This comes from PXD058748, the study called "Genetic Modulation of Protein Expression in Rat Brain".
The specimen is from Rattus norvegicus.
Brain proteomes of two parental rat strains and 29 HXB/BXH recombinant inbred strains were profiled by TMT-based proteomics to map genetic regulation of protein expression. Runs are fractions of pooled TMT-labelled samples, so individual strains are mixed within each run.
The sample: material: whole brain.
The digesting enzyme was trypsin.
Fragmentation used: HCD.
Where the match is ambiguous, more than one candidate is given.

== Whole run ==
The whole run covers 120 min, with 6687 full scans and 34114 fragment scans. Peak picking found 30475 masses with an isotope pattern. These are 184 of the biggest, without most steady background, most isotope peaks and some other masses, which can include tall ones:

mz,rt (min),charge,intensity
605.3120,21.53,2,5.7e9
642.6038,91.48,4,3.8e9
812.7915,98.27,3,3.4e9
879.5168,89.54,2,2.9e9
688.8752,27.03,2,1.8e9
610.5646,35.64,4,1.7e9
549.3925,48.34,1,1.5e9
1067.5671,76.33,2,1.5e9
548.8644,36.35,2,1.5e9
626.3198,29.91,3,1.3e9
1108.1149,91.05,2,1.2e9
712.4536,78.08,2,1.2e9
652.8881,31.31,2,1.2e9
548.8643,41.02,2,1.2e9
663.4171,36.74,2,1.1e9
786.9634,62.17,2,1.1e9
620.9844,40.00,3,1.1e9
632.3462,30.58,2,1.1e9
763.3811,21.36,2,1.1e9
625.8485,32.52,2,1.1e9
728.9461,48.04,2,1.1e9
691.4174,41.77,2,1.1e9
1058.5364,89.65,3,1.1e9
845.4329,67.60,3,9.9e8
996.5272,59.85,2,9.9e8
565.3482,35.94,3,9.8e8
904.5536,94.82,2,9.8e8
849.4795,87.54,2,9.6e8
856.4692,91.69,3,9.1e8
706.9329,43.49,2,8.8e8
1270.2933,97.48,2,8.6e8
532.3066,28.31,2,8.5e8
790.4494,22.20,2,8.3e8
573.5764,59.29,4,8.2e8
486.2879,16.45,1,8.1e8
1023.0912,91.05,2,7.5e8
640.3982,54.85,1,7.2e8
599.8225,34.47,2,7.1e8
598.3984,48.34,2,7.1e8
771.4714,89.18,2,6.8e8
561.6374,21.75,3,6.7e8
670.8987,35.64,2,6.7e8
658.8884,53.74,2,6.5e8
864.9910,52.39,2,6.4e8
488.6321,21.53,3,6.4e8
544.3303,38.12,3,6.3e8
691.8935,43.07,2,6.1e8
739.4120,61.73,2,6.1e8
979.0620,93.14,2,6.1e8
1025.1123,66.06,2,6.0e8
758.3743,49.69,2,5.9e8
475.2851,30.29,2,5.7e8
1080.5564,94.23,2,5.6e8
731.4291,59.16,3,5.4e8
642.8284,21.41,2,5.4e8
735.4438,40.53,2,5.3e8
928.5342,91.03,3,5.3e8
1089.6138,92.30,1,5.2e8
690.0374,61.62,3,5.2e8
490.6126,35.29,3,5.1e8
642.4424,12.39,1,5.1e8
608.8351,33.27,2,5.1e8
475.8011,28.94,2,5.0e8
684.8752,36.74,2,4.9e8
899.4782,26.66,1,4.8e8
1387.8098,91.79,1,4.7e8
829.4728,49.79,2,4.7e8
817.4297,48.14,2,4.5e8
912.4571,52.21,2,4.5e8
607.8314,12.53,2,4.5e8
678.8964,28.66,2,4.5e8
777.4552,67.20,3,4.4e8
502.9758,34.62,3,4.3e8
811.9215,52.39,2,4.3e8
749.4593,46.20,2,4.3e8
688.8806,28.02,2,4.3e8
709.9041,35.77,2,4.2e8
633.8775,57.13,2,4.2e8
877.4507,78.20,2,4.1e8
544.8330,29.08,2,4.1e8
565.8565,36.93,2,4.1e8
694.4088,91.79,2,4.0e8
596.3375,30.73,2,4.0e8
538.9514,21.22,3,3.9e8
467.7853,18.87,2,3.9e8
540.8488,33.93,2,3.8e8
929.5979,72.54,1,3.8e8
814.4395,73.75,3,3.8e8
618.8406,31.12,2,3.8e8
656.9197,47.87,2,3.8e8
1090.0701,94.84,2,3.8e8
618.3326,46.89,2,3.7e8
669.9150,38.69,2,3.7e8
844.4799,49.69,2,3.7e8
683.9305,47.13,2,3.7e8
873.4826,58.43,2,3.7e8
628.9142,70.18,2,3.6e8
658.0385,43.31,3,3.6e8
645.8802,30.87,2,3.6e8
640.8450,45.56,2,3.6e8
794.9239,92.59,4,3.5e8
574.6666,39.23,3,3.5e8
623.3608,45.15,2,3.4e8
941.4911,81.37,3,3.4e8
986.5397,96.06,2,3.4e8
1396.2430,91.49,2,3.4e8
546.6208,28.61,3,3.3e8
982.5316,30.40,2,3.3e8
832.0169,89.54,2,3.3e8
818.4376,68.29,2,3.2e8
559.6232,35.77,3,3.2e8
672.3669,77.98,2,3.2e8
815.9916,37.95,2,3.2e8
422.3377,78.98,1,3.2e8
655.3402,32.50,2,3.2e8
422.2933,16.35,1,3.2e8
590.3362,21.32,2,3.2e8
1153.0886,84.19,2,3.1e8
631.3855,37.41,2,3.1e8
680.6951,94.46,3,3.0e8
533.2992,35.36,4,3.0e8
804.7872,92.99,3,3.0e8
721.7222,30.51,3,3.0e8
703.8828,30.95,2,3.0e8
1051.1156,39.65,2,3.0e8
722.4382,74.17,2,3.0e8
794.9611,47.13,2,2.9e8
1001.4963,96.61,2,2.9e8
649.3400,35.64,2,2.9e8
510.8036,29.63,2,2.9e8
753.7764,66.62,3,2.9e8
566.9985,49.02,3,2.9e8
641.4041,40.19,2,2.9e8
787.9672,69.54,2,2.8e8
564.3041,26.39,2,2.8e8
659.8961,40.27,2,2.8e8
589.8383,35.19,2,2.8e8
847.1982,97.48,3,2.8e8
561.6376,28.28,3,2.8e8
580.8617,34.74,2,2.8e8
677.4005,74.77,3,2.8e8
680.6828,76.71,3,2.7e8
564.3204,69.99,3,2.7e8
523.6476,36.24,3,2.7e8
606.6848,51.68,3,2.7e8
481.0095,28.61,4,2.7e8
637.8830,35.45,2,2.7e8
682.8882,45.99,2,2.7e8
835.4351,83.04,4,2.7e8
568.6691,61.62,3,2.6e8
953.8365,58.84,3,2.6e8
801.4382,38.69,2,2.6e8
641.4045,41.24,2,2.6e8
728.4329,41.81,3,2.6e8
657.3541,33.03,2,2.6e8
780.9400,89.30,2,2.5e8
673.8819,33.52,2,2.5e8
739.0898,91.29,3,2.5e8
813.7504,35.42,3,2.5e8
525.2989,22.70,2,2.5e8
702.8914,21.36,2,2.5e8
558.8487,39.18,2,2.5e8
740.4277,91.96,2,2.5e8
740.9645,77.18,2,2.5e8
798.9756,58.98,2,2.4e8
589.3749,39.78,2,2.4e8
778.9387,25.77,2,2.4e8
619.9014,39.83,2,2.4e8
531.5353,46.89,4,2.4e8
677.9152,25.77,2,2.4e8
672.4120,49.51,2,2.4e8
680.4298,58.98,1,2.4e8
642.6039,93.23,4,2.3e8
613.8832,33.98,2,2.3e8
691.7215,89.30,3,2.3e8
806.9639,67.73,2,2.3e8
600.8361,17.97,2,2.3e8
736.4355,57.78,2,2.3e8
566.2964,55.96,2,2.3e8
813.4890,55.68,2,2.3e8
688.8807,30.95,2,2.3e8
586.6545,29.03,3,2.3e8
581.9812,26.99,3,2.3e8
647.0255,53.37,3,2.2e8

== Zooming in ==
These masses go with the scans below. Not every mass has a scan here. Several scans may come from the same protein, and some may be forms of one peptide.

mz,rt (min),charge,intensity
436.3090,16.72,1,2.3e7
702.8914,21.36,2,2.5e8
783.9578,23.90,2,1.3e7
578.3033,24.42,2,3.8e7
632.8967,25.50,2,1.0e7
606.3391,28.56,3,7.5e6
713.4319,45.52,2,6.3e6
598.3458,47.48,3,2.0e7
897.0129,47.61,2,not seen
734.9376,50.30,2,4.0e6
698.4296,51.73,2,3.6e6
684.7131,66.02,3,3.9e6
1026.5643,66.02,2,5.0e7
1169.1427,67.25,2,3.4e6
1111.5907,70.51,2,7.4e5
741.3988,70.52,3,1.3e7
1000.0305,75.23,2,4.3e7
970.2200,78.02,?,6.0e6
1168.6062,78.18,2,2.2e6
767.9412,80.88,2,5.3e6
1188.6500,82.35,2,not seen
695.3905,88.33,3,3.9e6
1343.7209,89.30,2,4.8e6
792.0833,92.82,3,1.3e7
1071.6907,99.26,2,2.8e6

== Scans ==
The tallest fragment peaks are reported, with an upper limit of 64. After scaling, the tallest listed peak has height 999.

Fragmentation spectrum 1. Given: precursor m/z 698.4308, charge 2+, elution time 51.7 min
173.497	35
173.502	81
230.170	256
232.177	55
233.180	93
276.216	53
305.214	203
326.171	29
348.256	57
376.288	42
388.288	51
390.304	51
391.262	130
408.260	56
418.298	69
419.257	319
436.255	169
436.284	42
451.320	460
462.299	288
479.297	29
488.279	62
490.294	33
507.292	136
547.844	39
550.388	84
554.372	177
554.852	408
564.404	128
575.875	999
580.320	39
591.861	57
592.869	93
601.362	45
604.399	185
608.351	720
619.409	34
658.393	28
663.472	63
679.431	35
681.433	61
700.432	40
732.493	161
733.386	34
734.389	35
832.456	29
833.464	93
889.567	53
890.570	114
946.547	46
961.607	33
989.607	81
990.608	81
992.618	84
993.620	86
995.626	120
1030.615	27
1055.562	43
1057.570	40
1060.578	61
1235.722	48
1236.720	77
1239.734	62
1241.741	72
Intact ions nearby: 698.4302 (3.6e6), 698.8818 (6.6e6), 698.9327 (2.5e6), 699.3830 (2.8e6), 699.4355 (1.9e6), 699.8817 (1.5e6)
Peak labels: 451.320 [y1], 305.214 [whole tag], 436.255 [b1], 507.292 [b2], 564.404 [y2], 663.472 [y3], 408.260 [a1], 889.567 [y5], 436.284 [y5-H2O++], 733.386 [b4], 832.456 [b5], 479.297 [a2]
Sequences that fit: {"[TMTpro]-MAPEVIK[TMTpro]": 0.75}

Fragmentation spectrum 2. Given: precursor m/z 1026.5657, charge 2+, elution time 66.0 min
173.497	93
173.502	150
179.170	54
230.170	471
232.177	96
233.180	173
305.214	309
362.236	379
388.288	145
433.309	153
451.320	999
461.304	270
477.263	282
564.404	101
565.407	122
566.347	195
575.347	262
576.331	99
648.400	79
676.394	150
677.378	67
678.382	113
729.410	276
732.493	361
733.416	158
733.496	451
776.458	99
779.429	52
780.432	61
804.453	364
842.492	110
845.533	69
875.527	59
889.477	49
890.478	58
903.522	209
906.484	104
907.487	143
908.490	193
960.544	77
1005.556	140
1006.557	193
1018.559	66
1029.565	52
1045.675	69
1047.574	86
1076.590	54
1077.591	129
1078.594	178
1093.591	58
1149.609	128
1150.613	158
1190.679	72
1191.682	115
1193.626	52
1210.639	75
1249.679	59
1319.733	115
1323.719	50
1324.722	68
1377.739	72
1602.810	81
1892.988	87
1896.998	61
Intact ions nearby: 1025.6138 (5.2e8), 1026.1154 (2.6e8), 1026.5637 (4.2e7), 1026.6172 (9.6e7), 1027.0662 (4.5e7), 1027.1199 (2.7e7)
Peak labels: 451.320 [y1], 362.236 [b1], 804.453 [b6], 305.214 [whole tag], 729.410 [y3], 461.304 [b2], 575.347 [b3], 903.522 [b7], 566.347 [y2], 1150.613 [y7 isotope], 733.416 [b5], 433.309 [a2], 676.394 [b4], 1005.556 [y5], 1149.609 [y7], 842.492 [y4], 776.458 [a6], 1047.574 [b9], 648.400 [a4], 960.544 [b8], 1210.639 [b10], 1324.722 [b11 isotope], 875.527 [a7], 1029.565 [b9-H2O], 1323.719 [b11]
Sequences that fit: {"[TMTpro]-GVNTGAVGSYIYDK[TMTpro]": 0.99}

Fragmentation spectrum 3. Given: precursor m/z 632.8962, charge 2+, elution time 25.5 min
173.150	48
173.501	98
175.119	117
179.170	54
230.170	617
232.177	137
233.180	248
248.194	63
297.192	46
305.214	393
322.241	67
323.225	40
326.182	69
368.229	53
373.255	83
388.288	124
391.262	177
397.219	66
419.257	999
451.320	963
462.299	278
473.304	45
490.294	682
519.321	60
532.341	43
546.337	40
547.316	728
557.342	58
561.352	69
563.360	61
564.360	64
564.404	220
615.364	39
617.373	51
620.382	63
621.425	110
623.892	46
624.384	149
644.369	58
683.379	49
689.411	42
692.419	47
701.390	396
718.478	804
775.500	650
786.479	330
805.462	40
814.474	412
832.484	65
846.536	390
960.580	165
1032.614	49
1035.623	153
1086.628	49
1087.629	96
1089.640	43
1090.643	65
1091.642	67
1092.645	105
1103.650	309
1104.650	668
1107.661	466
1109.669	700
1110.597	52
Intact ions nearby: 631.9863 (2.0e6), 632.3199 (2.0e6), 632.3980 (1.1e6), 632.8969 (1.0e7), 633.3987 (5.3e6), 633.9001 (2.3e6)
Peak labels: 419.257 [b1], 451.320 [y1], 718.478 [y4], 547.316 [b3], 490.294 [b2], 775.500 [y5], 814.474 [b6], 701.390 [b5], 305.214 [whole tag], 846.536 [y6], 786.479 [a6], 462.299 [a2], 564.404 [y2], 391.262 [a1], 624.384 [precursor-NH3++], 621.425 [y3], 519.321 [a3], 644.369 [b4], 683.379 [b5-H2O], 623.892 [precursor-H2O++]
Sequences that fit: {"[TMTpro]-NAGPGIK[TMTpro]": 0.99}

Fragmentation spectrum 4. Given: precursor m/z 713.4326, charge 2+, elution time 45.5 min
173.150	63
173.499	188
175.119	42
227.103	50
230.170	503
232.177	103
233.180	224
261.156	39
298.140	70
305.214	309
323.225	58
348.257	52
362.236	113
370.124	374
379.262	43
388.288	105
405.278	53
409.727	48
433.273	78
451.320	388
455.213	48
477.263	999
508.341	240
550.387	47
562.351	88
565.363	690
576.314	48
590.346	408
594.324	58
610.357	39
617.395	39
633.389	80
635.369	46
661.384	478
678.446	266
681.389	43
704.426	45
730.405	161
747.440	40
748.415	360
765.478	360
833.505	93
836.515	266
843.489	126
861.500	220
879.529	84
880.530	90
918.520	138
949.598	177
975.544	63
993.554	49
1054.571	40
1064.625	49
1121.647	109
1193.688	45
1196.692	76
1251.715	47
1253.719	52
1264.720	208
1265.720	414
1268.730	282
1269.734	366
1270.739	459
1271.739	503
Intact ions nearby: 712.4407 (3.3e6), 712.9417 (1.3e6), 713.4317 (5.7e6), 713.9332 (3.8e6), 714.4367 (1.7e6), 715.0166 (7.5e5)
Peak labels: 477.263 [b2], 565.363 [y3], 661.384 [b4], 590.346 [b3], 451.320 [y1], 765.478 [y5], 748.415 [b5], 305.214 [whole tag], 678.446 [y4], 836.515 [y6], 508.341 [y2], 861.500 [b6], 949.598 [y7], 730.405 [b5-H2O], 918.520 [b7], 843.489 [b6-H2O], 362.236 [b1], 833.505 [a6], 562.351 [a3], 633.389 [a4], 975.544 [b8], 1064.625 [y8], 704.426 [precursor-H2O++]
Sequences that fit: {"[TMTpro]-GDIASLGGK[TMTpro]": 0.99}

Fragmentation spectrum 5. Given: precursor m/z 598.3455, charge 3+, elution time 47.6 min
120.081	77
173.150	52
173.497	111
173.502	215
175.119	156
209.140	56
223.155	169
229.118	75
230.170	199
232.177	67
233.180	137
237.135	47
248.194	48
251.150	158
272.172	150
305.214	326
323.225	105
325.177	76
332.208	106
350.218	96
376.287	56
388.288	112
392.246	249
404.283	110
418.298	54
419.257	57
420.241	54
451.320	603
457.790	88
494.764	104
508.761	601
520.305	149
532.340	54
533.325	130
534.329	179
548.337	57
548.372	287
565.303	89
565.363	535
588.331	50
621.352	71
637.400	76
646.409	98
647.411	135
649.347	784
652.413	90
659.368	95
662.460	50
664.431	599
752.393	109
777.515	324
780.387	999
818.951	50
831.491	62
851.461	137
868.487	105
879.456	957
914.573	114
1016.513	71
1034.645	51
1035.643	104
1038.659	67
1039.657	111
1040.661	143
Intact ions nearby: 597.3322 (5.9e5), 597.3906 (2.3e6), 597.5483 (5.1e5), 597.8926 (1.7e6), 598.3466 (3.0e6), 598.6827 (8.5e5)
Peak labels: 780.387 [b4], 879.456 [b5], 649.347 [b3], 451.320 [y1], 508.761 [b6++], 664.431 [y3], 565.363 [y2], 305.214 [whole tag], 777.515 [y4], 392.246 [b1], 223.155 [int. HL-CO], 251.150 [int. HL], 520.305 [b2], 851.461 [a5], 914.573 [y5], 752.393 [a4], 350.218 [int. VHL], 565.303 [b7++], 457.790 [y5++], 621.352 [a3], 1016.513 [b6], 548.337 [y2-NH3], 209.140 [int. VH-CO], 237.135 [int. VH]
Sequences that fit: {"[TMTpro]-SQEMVHLVNK[TMTpro]": 0.99}

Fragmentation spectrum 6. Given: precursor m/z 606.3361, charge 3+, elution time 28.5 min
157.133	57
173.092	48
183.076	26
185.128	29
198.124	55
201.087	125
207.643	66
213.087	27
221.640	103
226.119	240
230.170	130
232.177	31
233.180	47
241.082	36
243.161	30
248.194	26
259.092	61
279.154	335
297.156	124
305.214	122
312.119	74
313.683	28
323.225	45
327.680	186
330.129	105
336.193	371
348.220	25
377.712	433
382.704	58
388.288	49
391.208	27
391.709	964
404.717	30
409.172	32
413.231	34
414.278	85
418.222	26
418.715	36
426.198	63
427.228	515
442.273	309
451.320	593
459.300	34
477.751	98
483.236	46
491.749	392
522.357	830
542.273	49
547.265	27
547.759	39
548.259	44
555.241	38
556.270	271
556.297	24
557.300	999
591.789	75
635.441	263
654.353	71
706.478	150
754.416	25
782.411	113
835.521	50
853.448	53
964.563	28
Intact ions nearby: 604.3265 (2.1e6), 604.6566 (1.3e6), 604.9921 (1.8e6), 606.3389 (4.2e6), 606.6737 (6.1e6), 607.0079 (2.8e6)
Peak labels: 557.300 [b2], 391.709 [b4++], 522.357 [y2], 451.320 [y1], 427.228 [b5++], 491.749 [b6++], 279.154 [b2++], 442.273 [b1], 556.270 [b7++], 635.441 [y3], 226.119 [int. PQ], 327.680 [b3++], 706.478 [y4], 201.087 [int. AE], 297.156 [int. PQA], 305.214 [whole tag], 782.411 [b4], 330.129 [int. AEE], 221.640 [b1++], 414.278 [a1], 591.789 [b8++], 312.119 [int. AEE-H2O], 654.353 [b3], 426.198 [int. PQAE], 259.092 [int. EE], 382.704 [b4-H2O++], 157.133 [int. AL-CO], 198.124 [int. PQ-CO], 853.448 [b5], 835.521 [y5], 173.092 [int. AE-CO], 483.236 [b6-NH3++], 548.259 [b7-NH3++ isotope], 547.759 [b7-NH3++], 555.241 [int. PQAEE], 241.082 [int. EE-H2O], 418.715 [b5-NH3++], 185.128 [int. AL], 964.563 [y6], 213.087 [int. DP], 547.265 [b7-H2O++], 183.076 [int. AE-H2O], 418.222 [b5-H2O++], 754.416 [a4]
Sequences that fit: {"[TMTpro]-HDPQAEEALAK[TMTpro]": 0.90}

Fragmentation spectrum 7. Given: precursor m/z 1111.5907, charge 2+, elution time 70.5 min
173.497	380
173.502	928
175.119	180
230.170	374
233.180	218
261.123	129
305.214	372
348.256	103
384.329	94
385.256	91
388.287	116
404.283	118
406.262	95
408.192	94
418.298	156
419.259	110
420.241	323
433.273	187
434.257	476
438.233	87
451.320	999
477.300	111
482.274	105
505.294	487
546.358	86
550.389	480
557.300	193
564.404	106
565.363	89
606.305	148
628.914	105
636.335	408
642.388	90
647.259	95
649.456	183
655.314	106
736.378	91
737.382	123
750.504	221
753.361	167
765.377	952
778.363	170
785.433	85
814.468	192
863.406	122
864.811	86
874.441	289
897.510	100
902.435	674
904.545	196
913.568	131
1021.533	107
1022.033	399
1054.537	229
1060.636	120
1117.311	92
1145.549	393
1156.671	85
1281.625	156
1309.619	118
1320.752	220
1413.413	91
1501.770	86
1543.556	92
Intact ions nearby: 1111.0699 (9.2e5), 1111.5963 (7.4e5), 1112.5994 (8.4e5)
Peak labels: 451.320 [y1], 765.377 [b4], 902.435 [b5], 505.294 [b2], 550.389 [y2], 434.257 [b1], 636.335 [b3], 305.214 [whole tag], 874.441 [a5], 750.504 [y4], 1320.752 [y8], 649.456 [y3], 778.363 [b10-H2O++], 1281.625 [a8], 913.568 [y5], 261.123 [int. PY], 737.382 [a4], 1060.636 [y6], 1309.619 [b8], 477.300 [a2], 655.314 [b8++], 406.262 [a1], 408.192 [int. PYF]
Sequences that fit: {"[TMTpro]-EAMEHPYFYTVVK[TMTpro]": 0.99}

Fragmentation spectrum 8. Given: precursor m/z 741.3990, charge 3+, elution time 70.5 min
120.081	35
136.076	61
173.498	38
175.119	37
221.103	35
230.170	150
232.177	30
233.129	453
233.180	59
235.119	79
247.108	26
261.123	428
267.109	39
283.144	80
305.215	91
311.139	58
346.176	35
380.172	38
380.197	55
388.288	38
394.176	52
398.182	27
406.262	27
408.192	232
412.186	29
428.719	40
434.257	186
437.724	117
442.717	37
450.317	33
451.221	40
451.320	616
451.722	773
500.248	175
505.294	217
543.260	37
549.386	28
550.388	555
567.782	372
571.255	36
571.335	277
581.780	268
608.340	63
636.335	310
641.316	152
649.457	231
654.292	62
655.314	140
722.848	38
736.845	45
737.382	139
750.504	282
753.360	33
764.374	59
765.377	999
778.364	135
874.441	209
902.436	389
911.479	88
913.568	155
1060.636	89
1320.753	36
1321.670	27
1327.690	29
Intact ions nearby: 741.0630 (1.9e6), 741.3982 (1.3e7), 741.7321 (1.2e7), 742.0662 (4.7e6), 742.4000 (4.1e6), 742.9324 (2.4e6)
The same neutral mass as scan 7, at another charge and at about the same time. Shared peaks include that scan's b8++, y1, y2, y3, y4, y5, y6 and y8.
Peak labels: 765.377 [b4], 451.722 [b5++], 451.320 [y1], 550.388 [y2], 233.129 [int. PY-CO], 261.123 [int. PY], 902.436 [b5], 636.335 [b3], 750.504 [y4], 581.780 [b7++], 408.192 [int. PYF], 649.457 [y3], 505.294 [b2], 874.441 [a5], 434.257 [b1], 500.248 [b6++], 913.568 [y5], 655.314 [b8++], 737.382 [a4], 778.364 [b10-H2O++], 305.215 [whole tag], 1060.636 [y6], 283.144 [int. YF-CO], 235.119 [int. HP], 608.340 [a3], 136.076 [immonium Y], 311.139 [int. YF], 394.176 [int. FYT-H2O], 736.845 [b9++], 267.109 [int. EH], 442.717 [b5-H2O++], 1320.753 [y8], 571.255 [int. PYFY], 120.081 [immonium F], 412.186 [int. FYT], 406.262 [a1], 398.182 [int. HPY]
Sequences that fit: {"[TMTpro]-EAMEHPYFYTVVK[TMTpro]": 0.99}

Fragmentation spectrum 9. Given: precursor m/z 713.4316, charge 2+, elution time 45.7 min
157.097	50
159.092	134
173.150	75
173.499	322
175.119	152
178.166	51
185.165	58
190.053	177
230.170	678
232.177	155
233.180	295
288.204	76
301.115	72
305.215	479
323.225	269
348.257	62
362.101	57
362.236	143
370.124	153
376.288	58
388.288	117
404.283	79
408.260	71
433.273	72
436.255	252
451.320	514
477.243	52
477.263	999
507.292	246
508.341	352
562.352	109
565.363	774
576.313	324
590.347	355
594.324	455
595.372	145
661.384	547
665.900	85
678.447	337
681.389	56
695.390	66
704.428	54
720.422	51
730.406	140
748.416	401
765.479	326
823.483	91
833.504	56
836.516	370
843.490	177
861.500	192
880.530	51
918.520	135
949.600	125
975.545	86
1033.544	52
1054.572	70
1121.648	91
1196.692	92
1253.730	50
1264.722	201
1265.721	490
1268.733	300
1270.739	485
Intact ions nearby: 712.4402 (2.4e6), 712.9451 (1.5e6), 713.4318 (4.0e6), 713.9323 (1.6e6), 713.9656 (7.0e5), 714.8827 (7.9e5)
Same precursor as scan 4 and at about the same time. Shared peaks include that scan's b8, y1, y2, y3, y4, y5, y6 and y7.
Peak labels: 477.263 [b2], 565.363 [y3], 661.384 [b4], 451.320 [y1], 305.215 [whole tag], 748.416 [b5], 836.516 [y6], 590.347 [b3], 508.341 [y2], 678.447 [y4], 765.479 [y5], 861.500 [b6], 843.490 [b6-H2O], 362.236 [b1], 730.406 [b5-H2O], 918.520 [b7], 949.600 [y7], 562.352 [a3], 975.545 [b8], 833.504 [a6], 704.428 [precursor-H2O++], 720.422 [a5]
Sequences that fit: {"[TMTpro]-GDIASLGGK[TMTpro]": 0.99}

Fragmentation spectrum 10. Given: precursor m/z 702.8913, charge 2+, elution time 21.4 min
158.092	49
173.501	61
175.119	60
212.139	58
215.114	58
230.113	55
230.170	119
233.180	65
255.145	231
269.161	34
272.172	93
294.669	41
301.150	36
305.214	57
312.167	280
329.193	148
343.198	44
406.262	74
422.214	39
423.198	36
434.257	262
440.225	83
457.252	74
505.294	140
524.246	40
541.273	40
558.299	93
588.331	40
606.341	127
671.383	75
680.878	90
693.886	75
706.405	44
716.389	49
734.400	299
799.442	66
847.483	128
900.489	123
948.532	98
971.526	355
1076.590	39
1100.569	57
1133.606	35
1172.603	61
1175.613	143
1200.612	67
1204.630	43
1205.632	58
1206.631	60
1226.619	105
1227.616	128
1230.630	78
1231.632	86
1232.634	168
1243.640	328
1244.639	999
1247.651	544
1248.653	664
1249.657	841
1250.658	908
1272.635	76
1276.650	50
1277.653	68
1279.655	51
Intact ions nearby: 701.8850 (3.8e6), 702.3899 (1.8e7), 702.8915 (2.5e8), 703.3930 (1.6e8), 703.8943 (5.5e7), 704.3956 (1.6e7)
Peak labels: 971.526 [y9], 734.400 [b4], 312.167 [y3-NH3], 434.257 [b1], 255.145 [y2-NH3], 329.193 [y3], 505.294 [b2], 847.483 [b5], 606.341 [b3], 900.489 [y8], 948.532 [b6], 272.172 [y2], 558.299 [y5], 440.225 [y4-NH3], 671.383 [y6], 693.886 [precursor-H2O++], 457.252 [y4], 406.262 [a1], 799.442 [y7], 175.119 [y1], 305.214 [whole tag], 158.092 [y1-NH3], 716.389 [b4-H2O], 343.198 [int. TQI], 706.405 [a4], 541.273 [y5-NH3], 588.331 [b3-H2O], 1076.590 [b7], 301.150 [int. ATQ], 1133.606 [b8]
Sequences that fit: {"[TMTpro]-EATQITQGPR": 0.99}

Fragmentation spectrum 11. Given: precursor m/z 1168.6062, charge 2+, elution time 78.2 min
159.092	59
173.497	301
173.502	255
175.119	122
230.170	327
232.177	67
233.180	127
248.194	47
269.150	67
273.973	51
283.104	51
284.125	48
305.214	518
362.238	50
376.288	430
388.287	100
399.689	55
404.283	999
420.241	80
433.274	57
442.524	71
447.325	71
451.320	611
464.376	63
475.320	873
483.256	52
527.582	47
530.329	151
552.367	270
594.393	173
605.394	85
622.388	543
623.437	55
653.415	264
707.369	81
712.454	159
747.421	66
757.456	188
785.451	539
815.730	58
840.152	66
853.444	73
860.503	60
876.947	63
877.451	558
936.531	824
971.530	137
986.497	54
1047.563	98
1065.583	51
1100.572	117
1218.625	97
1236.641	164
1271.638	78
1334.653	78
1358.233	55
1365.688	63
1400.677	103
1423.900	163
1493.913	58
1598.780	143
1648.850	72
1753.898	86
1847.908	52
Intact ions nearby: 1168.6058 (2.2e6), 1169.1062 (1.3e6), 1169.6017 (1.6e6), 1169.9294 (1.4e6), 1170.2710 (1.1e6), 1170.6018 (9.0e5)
Peak labels: 404.283 [b1], 475.320 [b2], 936.531 [y6], 451.320 [y1], 622.388 [b3], 785.451 [b4], 305.214 [whole tag], 376.288 [a1], 552.367 [y2], 653.415 [y3], 757.456 [a4], 594.393 [a3], 1236.641 [y9], 971.530 [b5], 1100.572 [b6], 1400.677 [b9], 1047.563 [y7-H2O], 1218.625 [y9-H2O], 1271.638 [b8], 447.325 [a2], 1365.688 [y10], 159.092 [immonium W], 1065.583 [y7], 284.125 [int. EPG]
Sequences that fit: {"[TMTpro]-VAFYWEGNEPGETTK[TMTpro]": 0.99}

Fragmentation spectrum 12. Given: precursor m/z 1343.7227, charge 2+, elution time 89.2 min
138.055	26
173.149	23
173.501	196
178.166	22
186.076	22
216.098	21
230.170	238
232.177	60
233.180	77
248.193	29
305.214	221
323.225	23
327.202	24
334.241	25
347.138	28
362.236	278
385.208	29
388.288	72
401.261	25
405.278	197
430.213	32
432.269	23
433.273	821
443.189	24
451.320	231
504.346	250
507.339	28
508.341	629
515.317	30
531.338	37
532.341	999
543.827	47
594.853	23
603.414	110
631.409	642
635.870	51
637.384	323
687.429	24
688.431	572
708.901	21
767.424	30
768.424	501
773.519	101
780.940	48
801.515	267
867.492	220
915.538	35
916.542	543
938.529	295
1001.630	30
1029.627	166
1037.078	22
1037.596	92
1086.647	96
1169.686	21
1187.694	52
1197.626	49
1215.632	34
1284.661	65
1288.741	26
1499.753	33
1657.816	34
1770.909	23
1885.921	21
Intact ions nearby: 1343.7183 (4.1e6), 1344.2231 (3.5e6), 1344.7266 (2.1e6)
Peak labels: 532.341 [b3], 433.273 [b2], 631.409 [b4], 508.341 [y2], 688.431 [b5], 916.542 [b7], 768.424 [y4], 637.384 [y3], 938.529 [y6], 362.236 [b1], 801.515 [b6], 504.346 [a3], 451.320 [y1], 305.214 [whole tag], 867.492 [y5], 405.278 [a2], 1029.627 [b8], 603.414 [a4], 773.519 [a6], 1086.647 [b9], 1037.596 [y7], 1284.661 [y9], 1187.694 [b10], 1197.626 [y8], 1657.816 [y13], 1499.753 [y11], 430.213 [int. C[Carbamidomethyl]VAV], 1001.630 [a8], 385.208 [int. VGID], 347.138 [int. SC[Carbamidomethyl]V], 1288.741 [b11], 334.241 [a1], 327.202 [int. AVVG], 1770.909 [y14], 1169.686 [b10-H2O], 216.098 [int. TN], 1885.921 [y15]
Sequences that fit: {"[TMTpro]-GAVVGIDLGTTNSC[Carbamidomethyl]VAVMEGK[TMTpro]": 0.99}

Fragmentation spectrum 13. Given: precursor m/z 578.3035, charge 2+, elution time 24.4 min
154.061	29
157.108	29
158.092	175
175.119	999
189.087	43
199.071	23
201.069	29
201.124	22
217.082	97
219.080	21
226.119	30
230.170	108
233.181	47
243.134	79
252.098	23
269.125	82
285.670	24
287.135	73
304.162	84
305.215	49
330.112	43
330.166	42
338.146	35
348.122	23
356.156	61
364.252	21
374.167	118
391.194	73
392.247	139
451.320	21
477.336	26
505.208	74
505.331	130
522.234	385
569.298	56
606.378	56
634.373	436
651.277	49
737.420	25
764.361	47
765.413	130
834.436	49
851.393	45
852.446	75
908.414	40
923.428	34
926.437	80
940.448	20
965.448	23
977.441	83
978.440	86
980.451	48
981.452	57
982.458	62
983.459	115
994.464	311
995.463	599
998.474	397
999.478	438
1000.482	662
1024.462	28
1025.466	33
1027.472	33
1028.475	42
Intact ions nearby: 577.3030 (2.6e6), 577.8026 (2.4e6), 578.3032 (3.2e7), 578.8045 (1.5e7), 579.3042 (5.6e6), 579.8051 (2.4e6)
Peak labels: 175.119 [y1], 634.373 [b3], 522.234 [y4], 158.092 [y1-NH3], 392.247 [b1], 505.331 [b2], 765.413 [b4], 374.167 [y3-NH3], 217.082 [int. SE], 304.162 [y2], 243.134 [int. LE], 852.446 [b5], 505.208 [y4-NH3], 391.194 [y3], 287.135 [y2-NH3], 569.298 [precursor-H2O++], 606.378 [a3], 651.277 [y5], 834.436 [b5-H2O], 305.215 [whole tag], 764.361 [y6], 330.112 [int. EMS-H2O], 189.087 [int. SE-CO], 157.108 [y1-H2O], 201.069 [int. MS-H2O], 477.336 [a2], 737.420 [a4], 348.122 [int. EMS], 199.071 [int. SE-H2O], 219.080 [int. MS], 364.252 [a1]
Sequences that fit: {"[TMTpro]-SLEMSER": 0.99}

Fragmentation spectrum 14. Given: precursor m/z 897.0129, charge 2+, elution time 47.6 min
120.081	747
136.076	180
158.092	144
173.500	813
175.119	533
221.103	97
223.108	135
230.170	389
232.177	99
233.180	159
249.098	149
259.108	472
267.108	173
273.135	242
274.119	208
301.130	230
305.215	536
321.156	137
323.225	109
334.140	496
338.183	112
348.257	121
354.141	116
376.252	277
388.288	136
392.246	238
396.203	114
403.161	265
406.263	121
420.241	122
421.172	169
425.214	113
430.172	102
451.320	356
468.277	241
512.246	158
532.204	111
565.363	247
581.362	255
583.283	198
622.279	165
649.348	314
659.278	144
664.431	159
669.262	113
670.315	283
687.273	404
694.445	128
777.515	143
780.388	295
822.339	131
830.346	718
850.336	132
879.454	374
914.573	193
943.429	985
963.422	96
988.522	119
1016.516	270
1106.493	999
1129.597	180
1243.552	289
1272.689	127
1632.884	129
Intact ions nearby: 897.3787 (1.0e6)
Same neutral mass as scan 5, at another charge and at about the same time. Recurring here: that scan's b4, b5, b6, y1, y2, y3, y4 and y5.
Peak labels: 305.215 [whole tag], 879.454 [b5], 451.320 [y1], 649.348 [b3], 780.388 [b4], 1016.516 [b6], 565.363 [y2], 392.246 [b1], 914.573 [y5], 1129.597 [b7], 664.431 [y3], 777.515 [y4], 988.522 [a6]
Sequences that fit: {"[TMTpro]-SQEMVHLVNK[TMTpro]": 0.99}

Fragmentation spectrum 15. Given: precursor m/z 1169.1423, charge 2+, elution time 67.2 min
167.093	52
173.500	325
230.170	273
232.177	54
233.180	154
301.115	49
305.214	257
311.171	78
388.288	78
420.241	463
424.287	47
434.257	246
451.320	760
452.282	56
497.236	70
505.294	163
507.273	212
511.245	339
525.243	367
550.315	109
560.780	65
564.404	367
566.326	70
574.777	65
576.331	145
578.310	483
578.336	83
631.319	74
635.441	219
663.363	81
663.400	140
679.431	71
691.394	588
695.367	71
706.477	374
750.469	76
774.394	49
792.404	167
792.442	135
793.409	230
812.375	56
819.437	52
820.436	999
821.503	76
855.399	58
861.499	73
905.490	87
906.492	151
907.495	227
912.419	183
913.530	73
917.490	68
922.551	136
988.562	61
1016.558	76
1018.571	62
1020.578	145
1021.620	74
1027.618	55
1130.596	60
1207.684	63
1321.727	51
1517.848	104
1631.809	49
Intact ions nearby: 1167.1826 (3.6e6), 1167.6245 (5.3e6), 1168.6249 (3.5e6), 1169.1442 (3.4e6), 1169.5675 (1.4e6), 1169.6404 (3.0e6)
Peak labels: 820.436 [b5], 451.320 [y1], 691.394 [b4], 578.310 [b3], 420.241 [b1], 706.477 [y4], 564.404 [y2], 305.214 [whole tag], 907.495 [y15-NH3++], 635.441 [y3], 507.273 [b2], 663.400 [a4], 922.551 [y6], 792.442 [a5], 550.315 [a3], 1517.848 [y12], 311.171 [int. PVN], 821.503 [y5], 1016.558 [b7], 1021.620 [y7], 497.236 [int. PVNGE], 917.490 [b6], 1207.684 [y9], 988.562 [a7], 1130.596 [b8], 1321.727 [y10], 301.115 [int. NGE], 1631.809 [b13]
Sequences that fit: {"[TMTpro]-DSALEPVNGEVTDAALK[TMTpro]": 0.99}

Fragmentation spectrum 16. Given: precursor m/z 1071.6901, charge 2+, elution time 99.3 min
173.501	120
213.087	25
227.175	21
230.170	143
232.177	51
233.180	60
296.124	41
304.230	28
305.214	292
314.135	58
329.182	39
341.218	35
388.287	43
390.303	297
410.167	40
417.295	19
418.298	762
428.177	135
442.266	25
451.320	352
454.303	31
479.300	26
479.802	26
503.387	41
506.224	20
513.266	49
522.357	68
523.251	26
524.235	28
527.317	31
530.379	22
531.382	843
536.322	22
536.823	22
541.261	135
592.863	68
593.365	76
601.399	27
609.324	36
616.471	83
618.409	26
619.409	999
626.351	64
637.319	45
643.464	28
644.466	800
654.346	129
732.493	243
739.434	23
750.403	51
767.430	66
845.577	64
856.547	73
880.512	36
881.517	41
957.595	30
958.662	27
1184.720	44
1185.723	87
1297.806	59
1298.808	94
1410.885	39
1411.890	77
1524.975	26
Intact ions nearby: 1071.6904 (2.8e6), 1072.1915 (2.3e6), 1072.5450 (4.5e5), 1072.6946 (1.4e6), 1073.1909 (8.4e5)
Peak labels: 619.409 [y3], 531.382 [b2], 644.466 [b3], 418.298 [b1], 451.320 [y1], 390.303 [a1], 305.214 [whole tag], 732.493 [y4], 428.177 [int. PDTN], 541.261 [int. PDTNL], 654.346 [int. PDTNLL], 1298.808 [b9 isotope], 616.471 [a3], 856.547 [b5], 522.357 [y2], 845.577 [y5], 1297.806 [b9], 314.135 [int. PDT], 1184.720 [b8], 296.124 [int. PDT-H2O], 503.387 [a2], 1410.885 [b10], 329.182 [int. TNL], 341.218 [int. NLL], 454.303 [int. NLLL], 957.595 [b6], 958.662 [y6], 601.399 [y3-H2O], 442.266 [int. TNLL], 213.087 [int. PD], 227.175 [int. LL]
Sequences that fit: {"[TMTpro]-ILLPDTNLLLLPAK[TMTpro]": 0.99}

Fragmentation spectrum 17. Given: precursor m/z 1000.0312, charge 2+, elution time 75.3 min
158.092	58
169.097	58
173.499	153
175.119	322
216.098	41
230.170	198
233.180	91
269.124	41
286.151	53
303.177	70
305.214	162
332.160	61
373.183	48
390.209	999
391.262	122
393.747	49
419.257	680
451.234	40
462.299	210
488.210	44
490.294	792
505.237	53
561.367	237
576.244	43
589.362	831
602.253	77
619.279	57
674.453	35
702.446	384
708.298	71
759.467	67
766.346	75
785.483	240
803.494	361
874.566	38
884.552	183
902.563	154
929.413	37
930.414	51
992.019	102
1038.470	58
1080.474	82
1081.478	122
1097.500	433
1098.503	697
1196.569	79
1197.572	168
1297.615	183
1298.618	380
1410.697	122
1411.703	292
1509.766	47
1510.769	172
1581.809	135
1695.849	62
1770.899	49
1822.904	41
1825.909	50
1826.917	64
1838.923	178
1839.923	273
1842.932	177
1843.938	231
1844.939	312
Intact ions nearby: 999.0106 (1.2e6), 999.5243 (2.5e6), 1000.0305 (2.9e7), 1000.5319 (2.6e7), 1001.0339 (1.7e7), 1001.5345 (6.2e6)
Peak labels: 390.209 [y3], 589.362 [b3], 490.294 [b2], 419.257 [b1], 1097.500 [y9], 702.446 [b4], 803.494 [b5], 175.119 [y1], 785.483 [b5-H2O], 561.367 [a3], 462.299 [a2], 884.552 [b6-H2O], 1297.615 [y11], 305.214 [whole tag], 902.563 [b6], 1410.697 [y12], 391.262 [a1], 1080.474 [y9-NH3], 1196.569 [y10], 602.253 [y5-NH3], 766.346 [y6], 708.298 [int. PAYFND], 303.177 [y2], 332.160 [int. PAY], 169.097 [int. PA], 158.092 [y1-NH3], 619.279 [y5], 286.151 [y2-NH3], 505.237 [y4], 373.183 [y3-NH3], 1509.766 [y13], 488.210 [y4-NH3], 216.098 [int. SQ], 874.566 [a6], 929.413 [y7], 674.453 [a4]
Sequences that fit: {"[TMTpro]-NAVITVPAYFNDSQR": 0.99}

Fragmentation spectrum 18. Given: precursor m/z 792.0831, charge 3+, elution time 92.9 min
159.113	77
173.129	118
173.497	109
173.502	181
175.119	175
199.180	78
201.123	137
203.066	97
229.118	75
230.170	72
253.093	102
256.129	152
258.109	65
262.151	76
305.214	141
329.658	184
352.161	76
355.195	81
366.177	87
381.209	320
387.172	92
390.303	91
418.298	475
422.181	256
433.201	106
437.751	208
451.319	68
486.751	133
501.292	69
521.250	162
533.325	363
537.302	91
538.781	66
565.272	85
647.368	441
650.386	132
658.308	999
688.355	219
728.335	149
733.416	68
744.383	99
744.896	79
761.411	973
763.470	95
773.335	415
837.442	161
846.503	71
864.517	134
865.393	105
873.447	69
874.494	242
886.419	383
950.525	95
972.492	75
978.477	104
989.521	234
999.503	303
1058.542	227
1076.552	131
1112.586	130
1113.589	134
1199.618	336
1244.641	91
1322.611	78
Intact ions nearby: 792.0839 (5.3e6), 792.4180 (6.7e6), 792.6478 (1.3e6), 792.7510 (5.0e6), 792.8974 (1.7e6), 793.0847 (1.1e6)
Peak labels: 658.308 [y5], 761.411 [b4], 418.298 [b1], 647.368 [b3], 773.335 [y6], 886.419 [y7], 533.325 [b2], 1199.618 [y10], 999.503 [y8], 422.181 [y3], 874.494 [b5], 989.521 [b6], 1058.542 [b7-H2O], 329.658 [y5++], 175.119 [y1], 521.250 [y4], 305.214 [whole tag], 201.123 [int. SL], 1113.589 [y9 isotope], 1076.552 [b7], 1112.586 [y9], 173.129 [int. SL-CO], 253.093 [int. DH], 744.383 [b4-NH3], 203.066 [int. DS], 387.172 [y6++], 1244.641 [b9-H2O], 390.303 [a1], 366.177 [int. IDH], 262.151 [y2], 352.161 [int. DHV], 972.492 [b6-NH3], 229.118 [int. LD], 846.503 [a5], 733.416 [a4]
Sequences that fit: {"[TMTpro]-LDNNLDSVSLLIDHVC[Carbamidomethyl]SR": 0.99}

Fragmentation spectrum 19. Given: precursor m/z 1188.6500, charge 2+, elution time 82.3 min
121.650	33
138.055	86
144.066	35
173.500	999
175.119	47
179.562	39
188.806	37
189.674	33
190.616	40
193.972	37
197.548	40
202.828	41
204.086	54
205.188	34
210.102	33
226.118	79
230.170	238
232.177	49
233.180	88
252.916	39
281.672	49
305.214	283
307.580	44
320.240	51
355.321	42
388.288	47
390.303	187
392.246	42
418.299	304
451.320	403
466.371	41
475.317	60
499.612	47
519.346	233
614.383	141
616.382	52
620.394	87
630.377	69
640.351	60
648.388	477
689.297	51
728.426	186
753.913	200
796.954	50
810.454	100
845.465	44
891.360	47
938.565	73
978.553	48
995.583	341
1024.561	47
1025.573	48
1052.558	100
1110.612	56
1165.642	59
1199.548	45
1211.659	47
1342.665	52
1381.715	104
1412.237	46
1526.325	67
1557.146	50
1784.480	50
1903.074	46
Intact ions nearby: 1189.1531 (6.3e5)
Peak labels: 648.388 [b3], 451.320 [y1], 995.583 [y6], 418.299 [b1], 305.214 [whole tag], 519.346 [b2], 390.303 [a1], 728.426 [y3], 614.383 [y2], 1381.715 [b10], 1052.558 [b7], 620.394 [a3], 938.565 [y5], 630.377 [b3-H2O], 1165.642 [b8], 1110.612 [y7], 978.553 [y6-NH3], 1025.573 [a7 isotope], 1024.561 [a7], 1211.659 [y8]
Sequences that fit: {"[TMTpro]-LTEPSGYLTDGPINYK[TMTpro]": 0.99}

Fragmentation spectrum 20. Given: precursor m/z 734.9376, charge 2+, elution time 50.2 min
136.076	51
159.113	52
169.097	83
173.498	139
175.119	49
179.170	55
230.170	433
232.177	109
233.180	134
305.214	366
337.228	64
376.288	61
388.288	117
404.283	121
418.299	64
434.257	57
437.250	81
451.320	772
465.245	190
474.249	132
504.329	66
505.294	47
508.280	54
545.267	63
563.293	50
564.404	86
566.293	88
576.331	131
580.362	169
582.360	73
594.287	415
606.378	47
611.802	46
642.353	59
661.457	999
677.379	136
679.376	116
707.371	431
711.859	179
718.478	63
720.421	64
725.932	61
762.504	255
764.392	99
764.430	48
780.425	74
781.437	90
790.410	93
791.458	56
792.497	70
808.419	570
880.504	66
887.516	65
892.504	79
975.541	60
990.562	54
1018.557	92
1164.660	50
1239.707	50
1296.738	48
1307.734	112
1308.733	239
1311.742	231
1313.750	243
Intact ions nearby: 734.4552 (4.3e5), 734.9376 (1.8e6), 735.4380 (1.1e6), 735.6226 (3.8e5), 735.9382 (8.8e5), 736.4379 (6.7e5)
Peak labels: 661.457 [y3], 451.320 [y1], 808.419 [b4], 707.371 [b3], 594.287 [b2], 305.214 [whole tag], 762.504 [y4], 465.245 [b1], 679.376 [a3], 790.410 [b4-H2O], 1018.557 [b6], 566.293 [a2], 564.404 [y2], 437.250 [a1], 780.425 [a4], 725.932 [precursor-H2O++], 990.562 [a6]
Sequences that fit: {"[TMTpro]-C[Carbamidomethyl]ELTPLK[TMTpro]": 0.99}

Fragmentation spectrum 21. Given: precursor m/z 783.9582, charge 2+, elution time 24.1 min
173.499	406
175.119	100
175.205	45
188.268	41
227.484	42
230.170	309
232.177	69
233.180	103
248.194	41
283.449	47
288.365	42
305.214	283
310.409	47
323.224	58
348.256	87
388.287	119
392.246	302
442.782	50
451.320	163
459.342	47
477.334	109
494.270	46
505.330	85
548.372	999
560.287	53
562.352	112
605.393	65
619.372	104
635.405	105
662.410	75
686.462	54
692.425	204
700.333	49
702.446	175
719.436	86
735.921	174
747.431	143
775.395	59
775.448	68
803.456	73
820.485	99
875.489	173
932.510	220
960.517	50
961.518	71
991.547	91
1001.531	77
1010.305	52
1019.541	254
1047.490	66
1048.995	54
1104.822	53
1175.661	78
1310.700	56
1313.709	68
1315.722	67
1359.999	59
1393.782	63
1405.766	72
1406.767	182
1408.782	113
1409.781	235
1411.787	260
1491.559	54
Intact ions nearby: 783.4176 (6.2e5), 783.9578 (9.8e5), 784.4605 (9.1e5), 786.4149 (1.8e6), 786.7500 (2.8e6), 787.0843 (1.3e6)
Peak labels: 548.372 [y2], 392.246 [b1], 305.214 [whole tag], 1019.541 [b8], 932.510 [b7], 692.425 [y4], 875.489 [b6], 451.320 [y1], 747.431 [b5], 562.352 [b3], 477.334 [a2], 635.405 [y3], 619.372 [b4], 820.485 [y5], 991.547 [a8], 719.436 [a5], 505.330 [b2], 1175.661 [y9], 1001.531 [b8-H2O], 803.456 [y5-NH3], 775.448 [precursor-NH3++]
Sequences that fit: {"[TMTpro]-SLGGQQGSPK[TMTpro]": 0.99}

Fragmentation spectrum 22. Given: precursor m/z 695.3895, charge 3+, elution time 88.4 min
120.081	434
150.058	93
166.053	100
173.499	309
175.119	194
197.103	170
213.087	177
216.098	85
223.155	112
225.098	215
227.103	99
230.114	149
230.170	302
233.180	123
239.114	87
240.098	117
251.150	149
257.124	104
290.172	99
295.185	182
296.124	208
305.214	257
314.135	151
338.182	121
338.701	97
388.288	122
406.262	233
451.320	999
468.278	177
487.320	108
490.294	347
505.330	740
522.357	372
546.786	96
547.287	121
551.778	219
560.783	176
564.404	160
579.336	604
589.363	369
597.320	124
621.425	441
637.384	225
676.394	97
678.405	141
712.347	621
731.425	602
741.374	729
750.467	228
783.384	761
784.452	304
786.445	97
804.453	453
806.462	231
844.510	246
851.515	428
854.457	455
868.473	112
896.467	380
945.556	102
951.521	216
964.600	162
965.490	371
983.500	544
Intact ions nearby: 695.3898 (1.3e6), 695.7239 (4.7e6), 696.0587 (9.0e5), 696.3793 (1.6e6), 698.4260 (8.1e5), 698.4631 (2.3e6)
Peak labels: 451.320 [y1], 783.384 [b4], 712.347 [b3], 983.500 [b6], 621.425 [y3], 851.515 [y5], 896.467 [b5], 965.490 [b6-H2O], 305.214 [whole tag], 750.467 [y4], 551.778 [b7-H2O++], 468.278 [b1], 560.783 [b7++], 964.600 [y6], 564.404 [y2], 597.320 [b2], 338.182 [int. ISH], 868.473 [a5]
Sequences that fit: {"[TMTpro]-YEDAISHLTEGLK[TMTpro]": 0.99}

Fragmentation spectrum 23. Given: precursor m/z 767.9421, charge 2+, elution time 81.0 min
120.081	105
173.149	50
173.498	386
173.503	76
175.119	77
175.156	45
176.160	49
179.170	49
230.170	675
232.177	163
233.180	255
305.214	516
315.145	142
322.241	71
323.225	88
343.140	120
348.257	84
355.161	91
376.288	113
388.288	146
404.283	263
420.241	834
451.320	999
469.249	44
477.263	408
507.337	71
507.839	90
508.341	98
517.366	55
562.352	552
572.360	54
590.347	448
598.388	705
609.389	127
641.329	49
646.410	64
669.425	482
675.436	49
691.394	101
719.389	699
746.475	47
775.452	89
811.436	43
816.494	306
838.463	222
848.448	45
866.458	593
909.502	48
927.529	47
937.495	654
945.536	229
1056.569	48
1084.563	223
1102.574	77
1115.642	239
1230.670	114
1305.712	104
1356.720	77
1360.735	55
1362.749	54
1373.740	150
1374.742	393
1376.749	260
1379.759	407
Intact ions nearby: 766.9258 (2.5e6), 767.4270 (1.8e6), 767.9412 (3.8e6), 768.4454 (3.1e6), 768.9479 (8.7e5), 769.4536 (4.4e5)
Peak labels: 451.320 [y1], 420.241 [b1], 598.388 [y2], 719.389 [b4], 937.495 [b6], 866.458 [b5], 562.352 [a3], 305.214 [whole tag], 669.425 [y3], 590.347 [b3], 477.263 [b2], 816.494 [y4], 1115.642 [y7], 945.536 [y5], 1084.563 [b7], 838.463 [a5], 120.081 [immonium F], 691.394 [a4], 1056.569 [a7], 909.502 [a6], 927.529 [y5-H2O], 848.448 [b5-H2O]
Sequences that fit: {"[TMTpro]-DGIEFAFK[TMTpro]": 0.99}

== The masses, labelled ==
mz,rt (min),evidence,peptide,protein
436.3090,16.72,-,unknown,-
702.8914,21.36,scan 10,[TMTpro]-EATQITQGPR,Neural cell adhesion molecule L1 (A6KRU7)
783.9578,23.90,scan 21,[TMTpro]-SLGGQQGSPK[TMTpro],Iqsec1
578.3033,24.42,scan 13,[TMTpro]-SLEMSER,Prkar2a
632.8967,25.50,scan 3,[TMTpro]-NAGPGIK[TMTpro],Atrnl1
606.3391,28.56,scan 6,[TMTpro]-HDPQAEEALAK[TMTpro],Stag1
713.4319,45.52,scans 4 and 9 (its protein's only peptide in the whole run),[TMTpro]-GDIASLGGK[TMTpro],Cnpy3 (rests on one peptide)
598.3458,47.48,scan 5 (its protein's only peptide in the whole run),[TMTpro]-SQEMVHLVNK[TMTpro],Cd44 (rests on one peptide)
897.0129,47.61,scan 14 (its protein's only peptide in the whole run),[TMTpro]-SQEMVHLVNK[TMTpro],Cd44 (rests on one peptide)
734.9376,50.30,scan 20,[TMTpro]-C[Carbamidomethyl]ELTPLK[TMTpro],Wdr26
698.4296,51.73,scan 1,[TMTpro]-MAPEVIK[TMTpro] (uncertain),"Stk24 (or a close relative), if the peptide is right"
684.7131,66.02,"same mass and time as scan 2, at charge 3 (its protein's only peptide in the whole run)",[TMTpro]-GVNTGAVGSYIYDK[TMTpro],Crip2 (rests on one peptide)
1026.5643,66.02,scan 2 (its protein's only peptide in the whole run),[TMTpro]-GVNTGAVGSYIYDK[TMTpro],Crip2 (rests on one peptide)
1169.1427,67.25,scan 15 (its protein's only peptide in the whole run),[TMTpro]-DSALEPVNGEVTDAALK[TMTpro],Fam169a (rests on one peptide)
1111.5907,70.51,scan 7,[TMTpro]-EAMEHPYFYTVVK[TMTpro],Csnk2a1
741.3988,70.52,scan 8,[TMTpro]-EAMEHPYFYTVVK[TMTpro],Csnk2a1
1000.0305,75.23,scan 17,[TMTpro]-NAVITVPAYFNDSQR,Hspa9 (or a close relative)
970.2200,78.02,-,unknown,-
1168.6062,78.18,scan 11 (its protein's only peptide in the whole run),[TMTpro]-VAFYWEGNEPGETTK[TMTpro],Acss2 (rests on one peptide)
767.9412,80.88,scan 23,[TMTpro]-DGIEFAFK[TMTpro],Stag1
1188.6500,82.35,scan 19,[TMTpro]-LTEPSGYLTDGPINYK[TMTpro],Atrnl1
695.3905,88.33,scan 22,[TMTpro]-YEDAISHLTEGLK[TMTpro],Skic3
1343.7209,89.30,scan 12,[TMTpro]-GAVVGIDLGTTNSC[Carbamidomethyl]VAVMEGK[TMTpro],Hspa9
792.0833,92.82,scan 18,[TMTpro]-LDNNLDSVSLLIDHVC[Carbamidomethyl]SR,Wdr26
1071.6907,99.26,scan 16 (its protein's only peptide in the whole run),[TMTpro]-ILLPDTNLLLLPAK[TMTpro],Sacs (rests on one peptide)

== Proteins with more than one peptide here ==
- Scans 3 and 19: 2 peptides of Attractin-like protein 1 (Atrnl1, A0A8I5Y1Z3). These scans cover residues 98-113 and 625-631 of its 1377 residues.
- Scans 6 and 23: 2 peptides of Cohesin subunit SA (Stag1, A0A8I6ADB5). These scans cover residues 444-454 and 981-988 of its 1259 residues.
- Scans 12 and 17: 2 peptides of Stress-70 protein, mitochondrial (Hspa9, P48721). These scans cover residues 53-73 and 188-202 of its 679 residues. 1 of the peptides could also come from a close relative.
- Scans 18 and 20: 2 peptides of WD repeat-containing protein 26 (Wdr26, F1LTR1). These scans cover residues 91-97 and 176-193 of its 514 residues.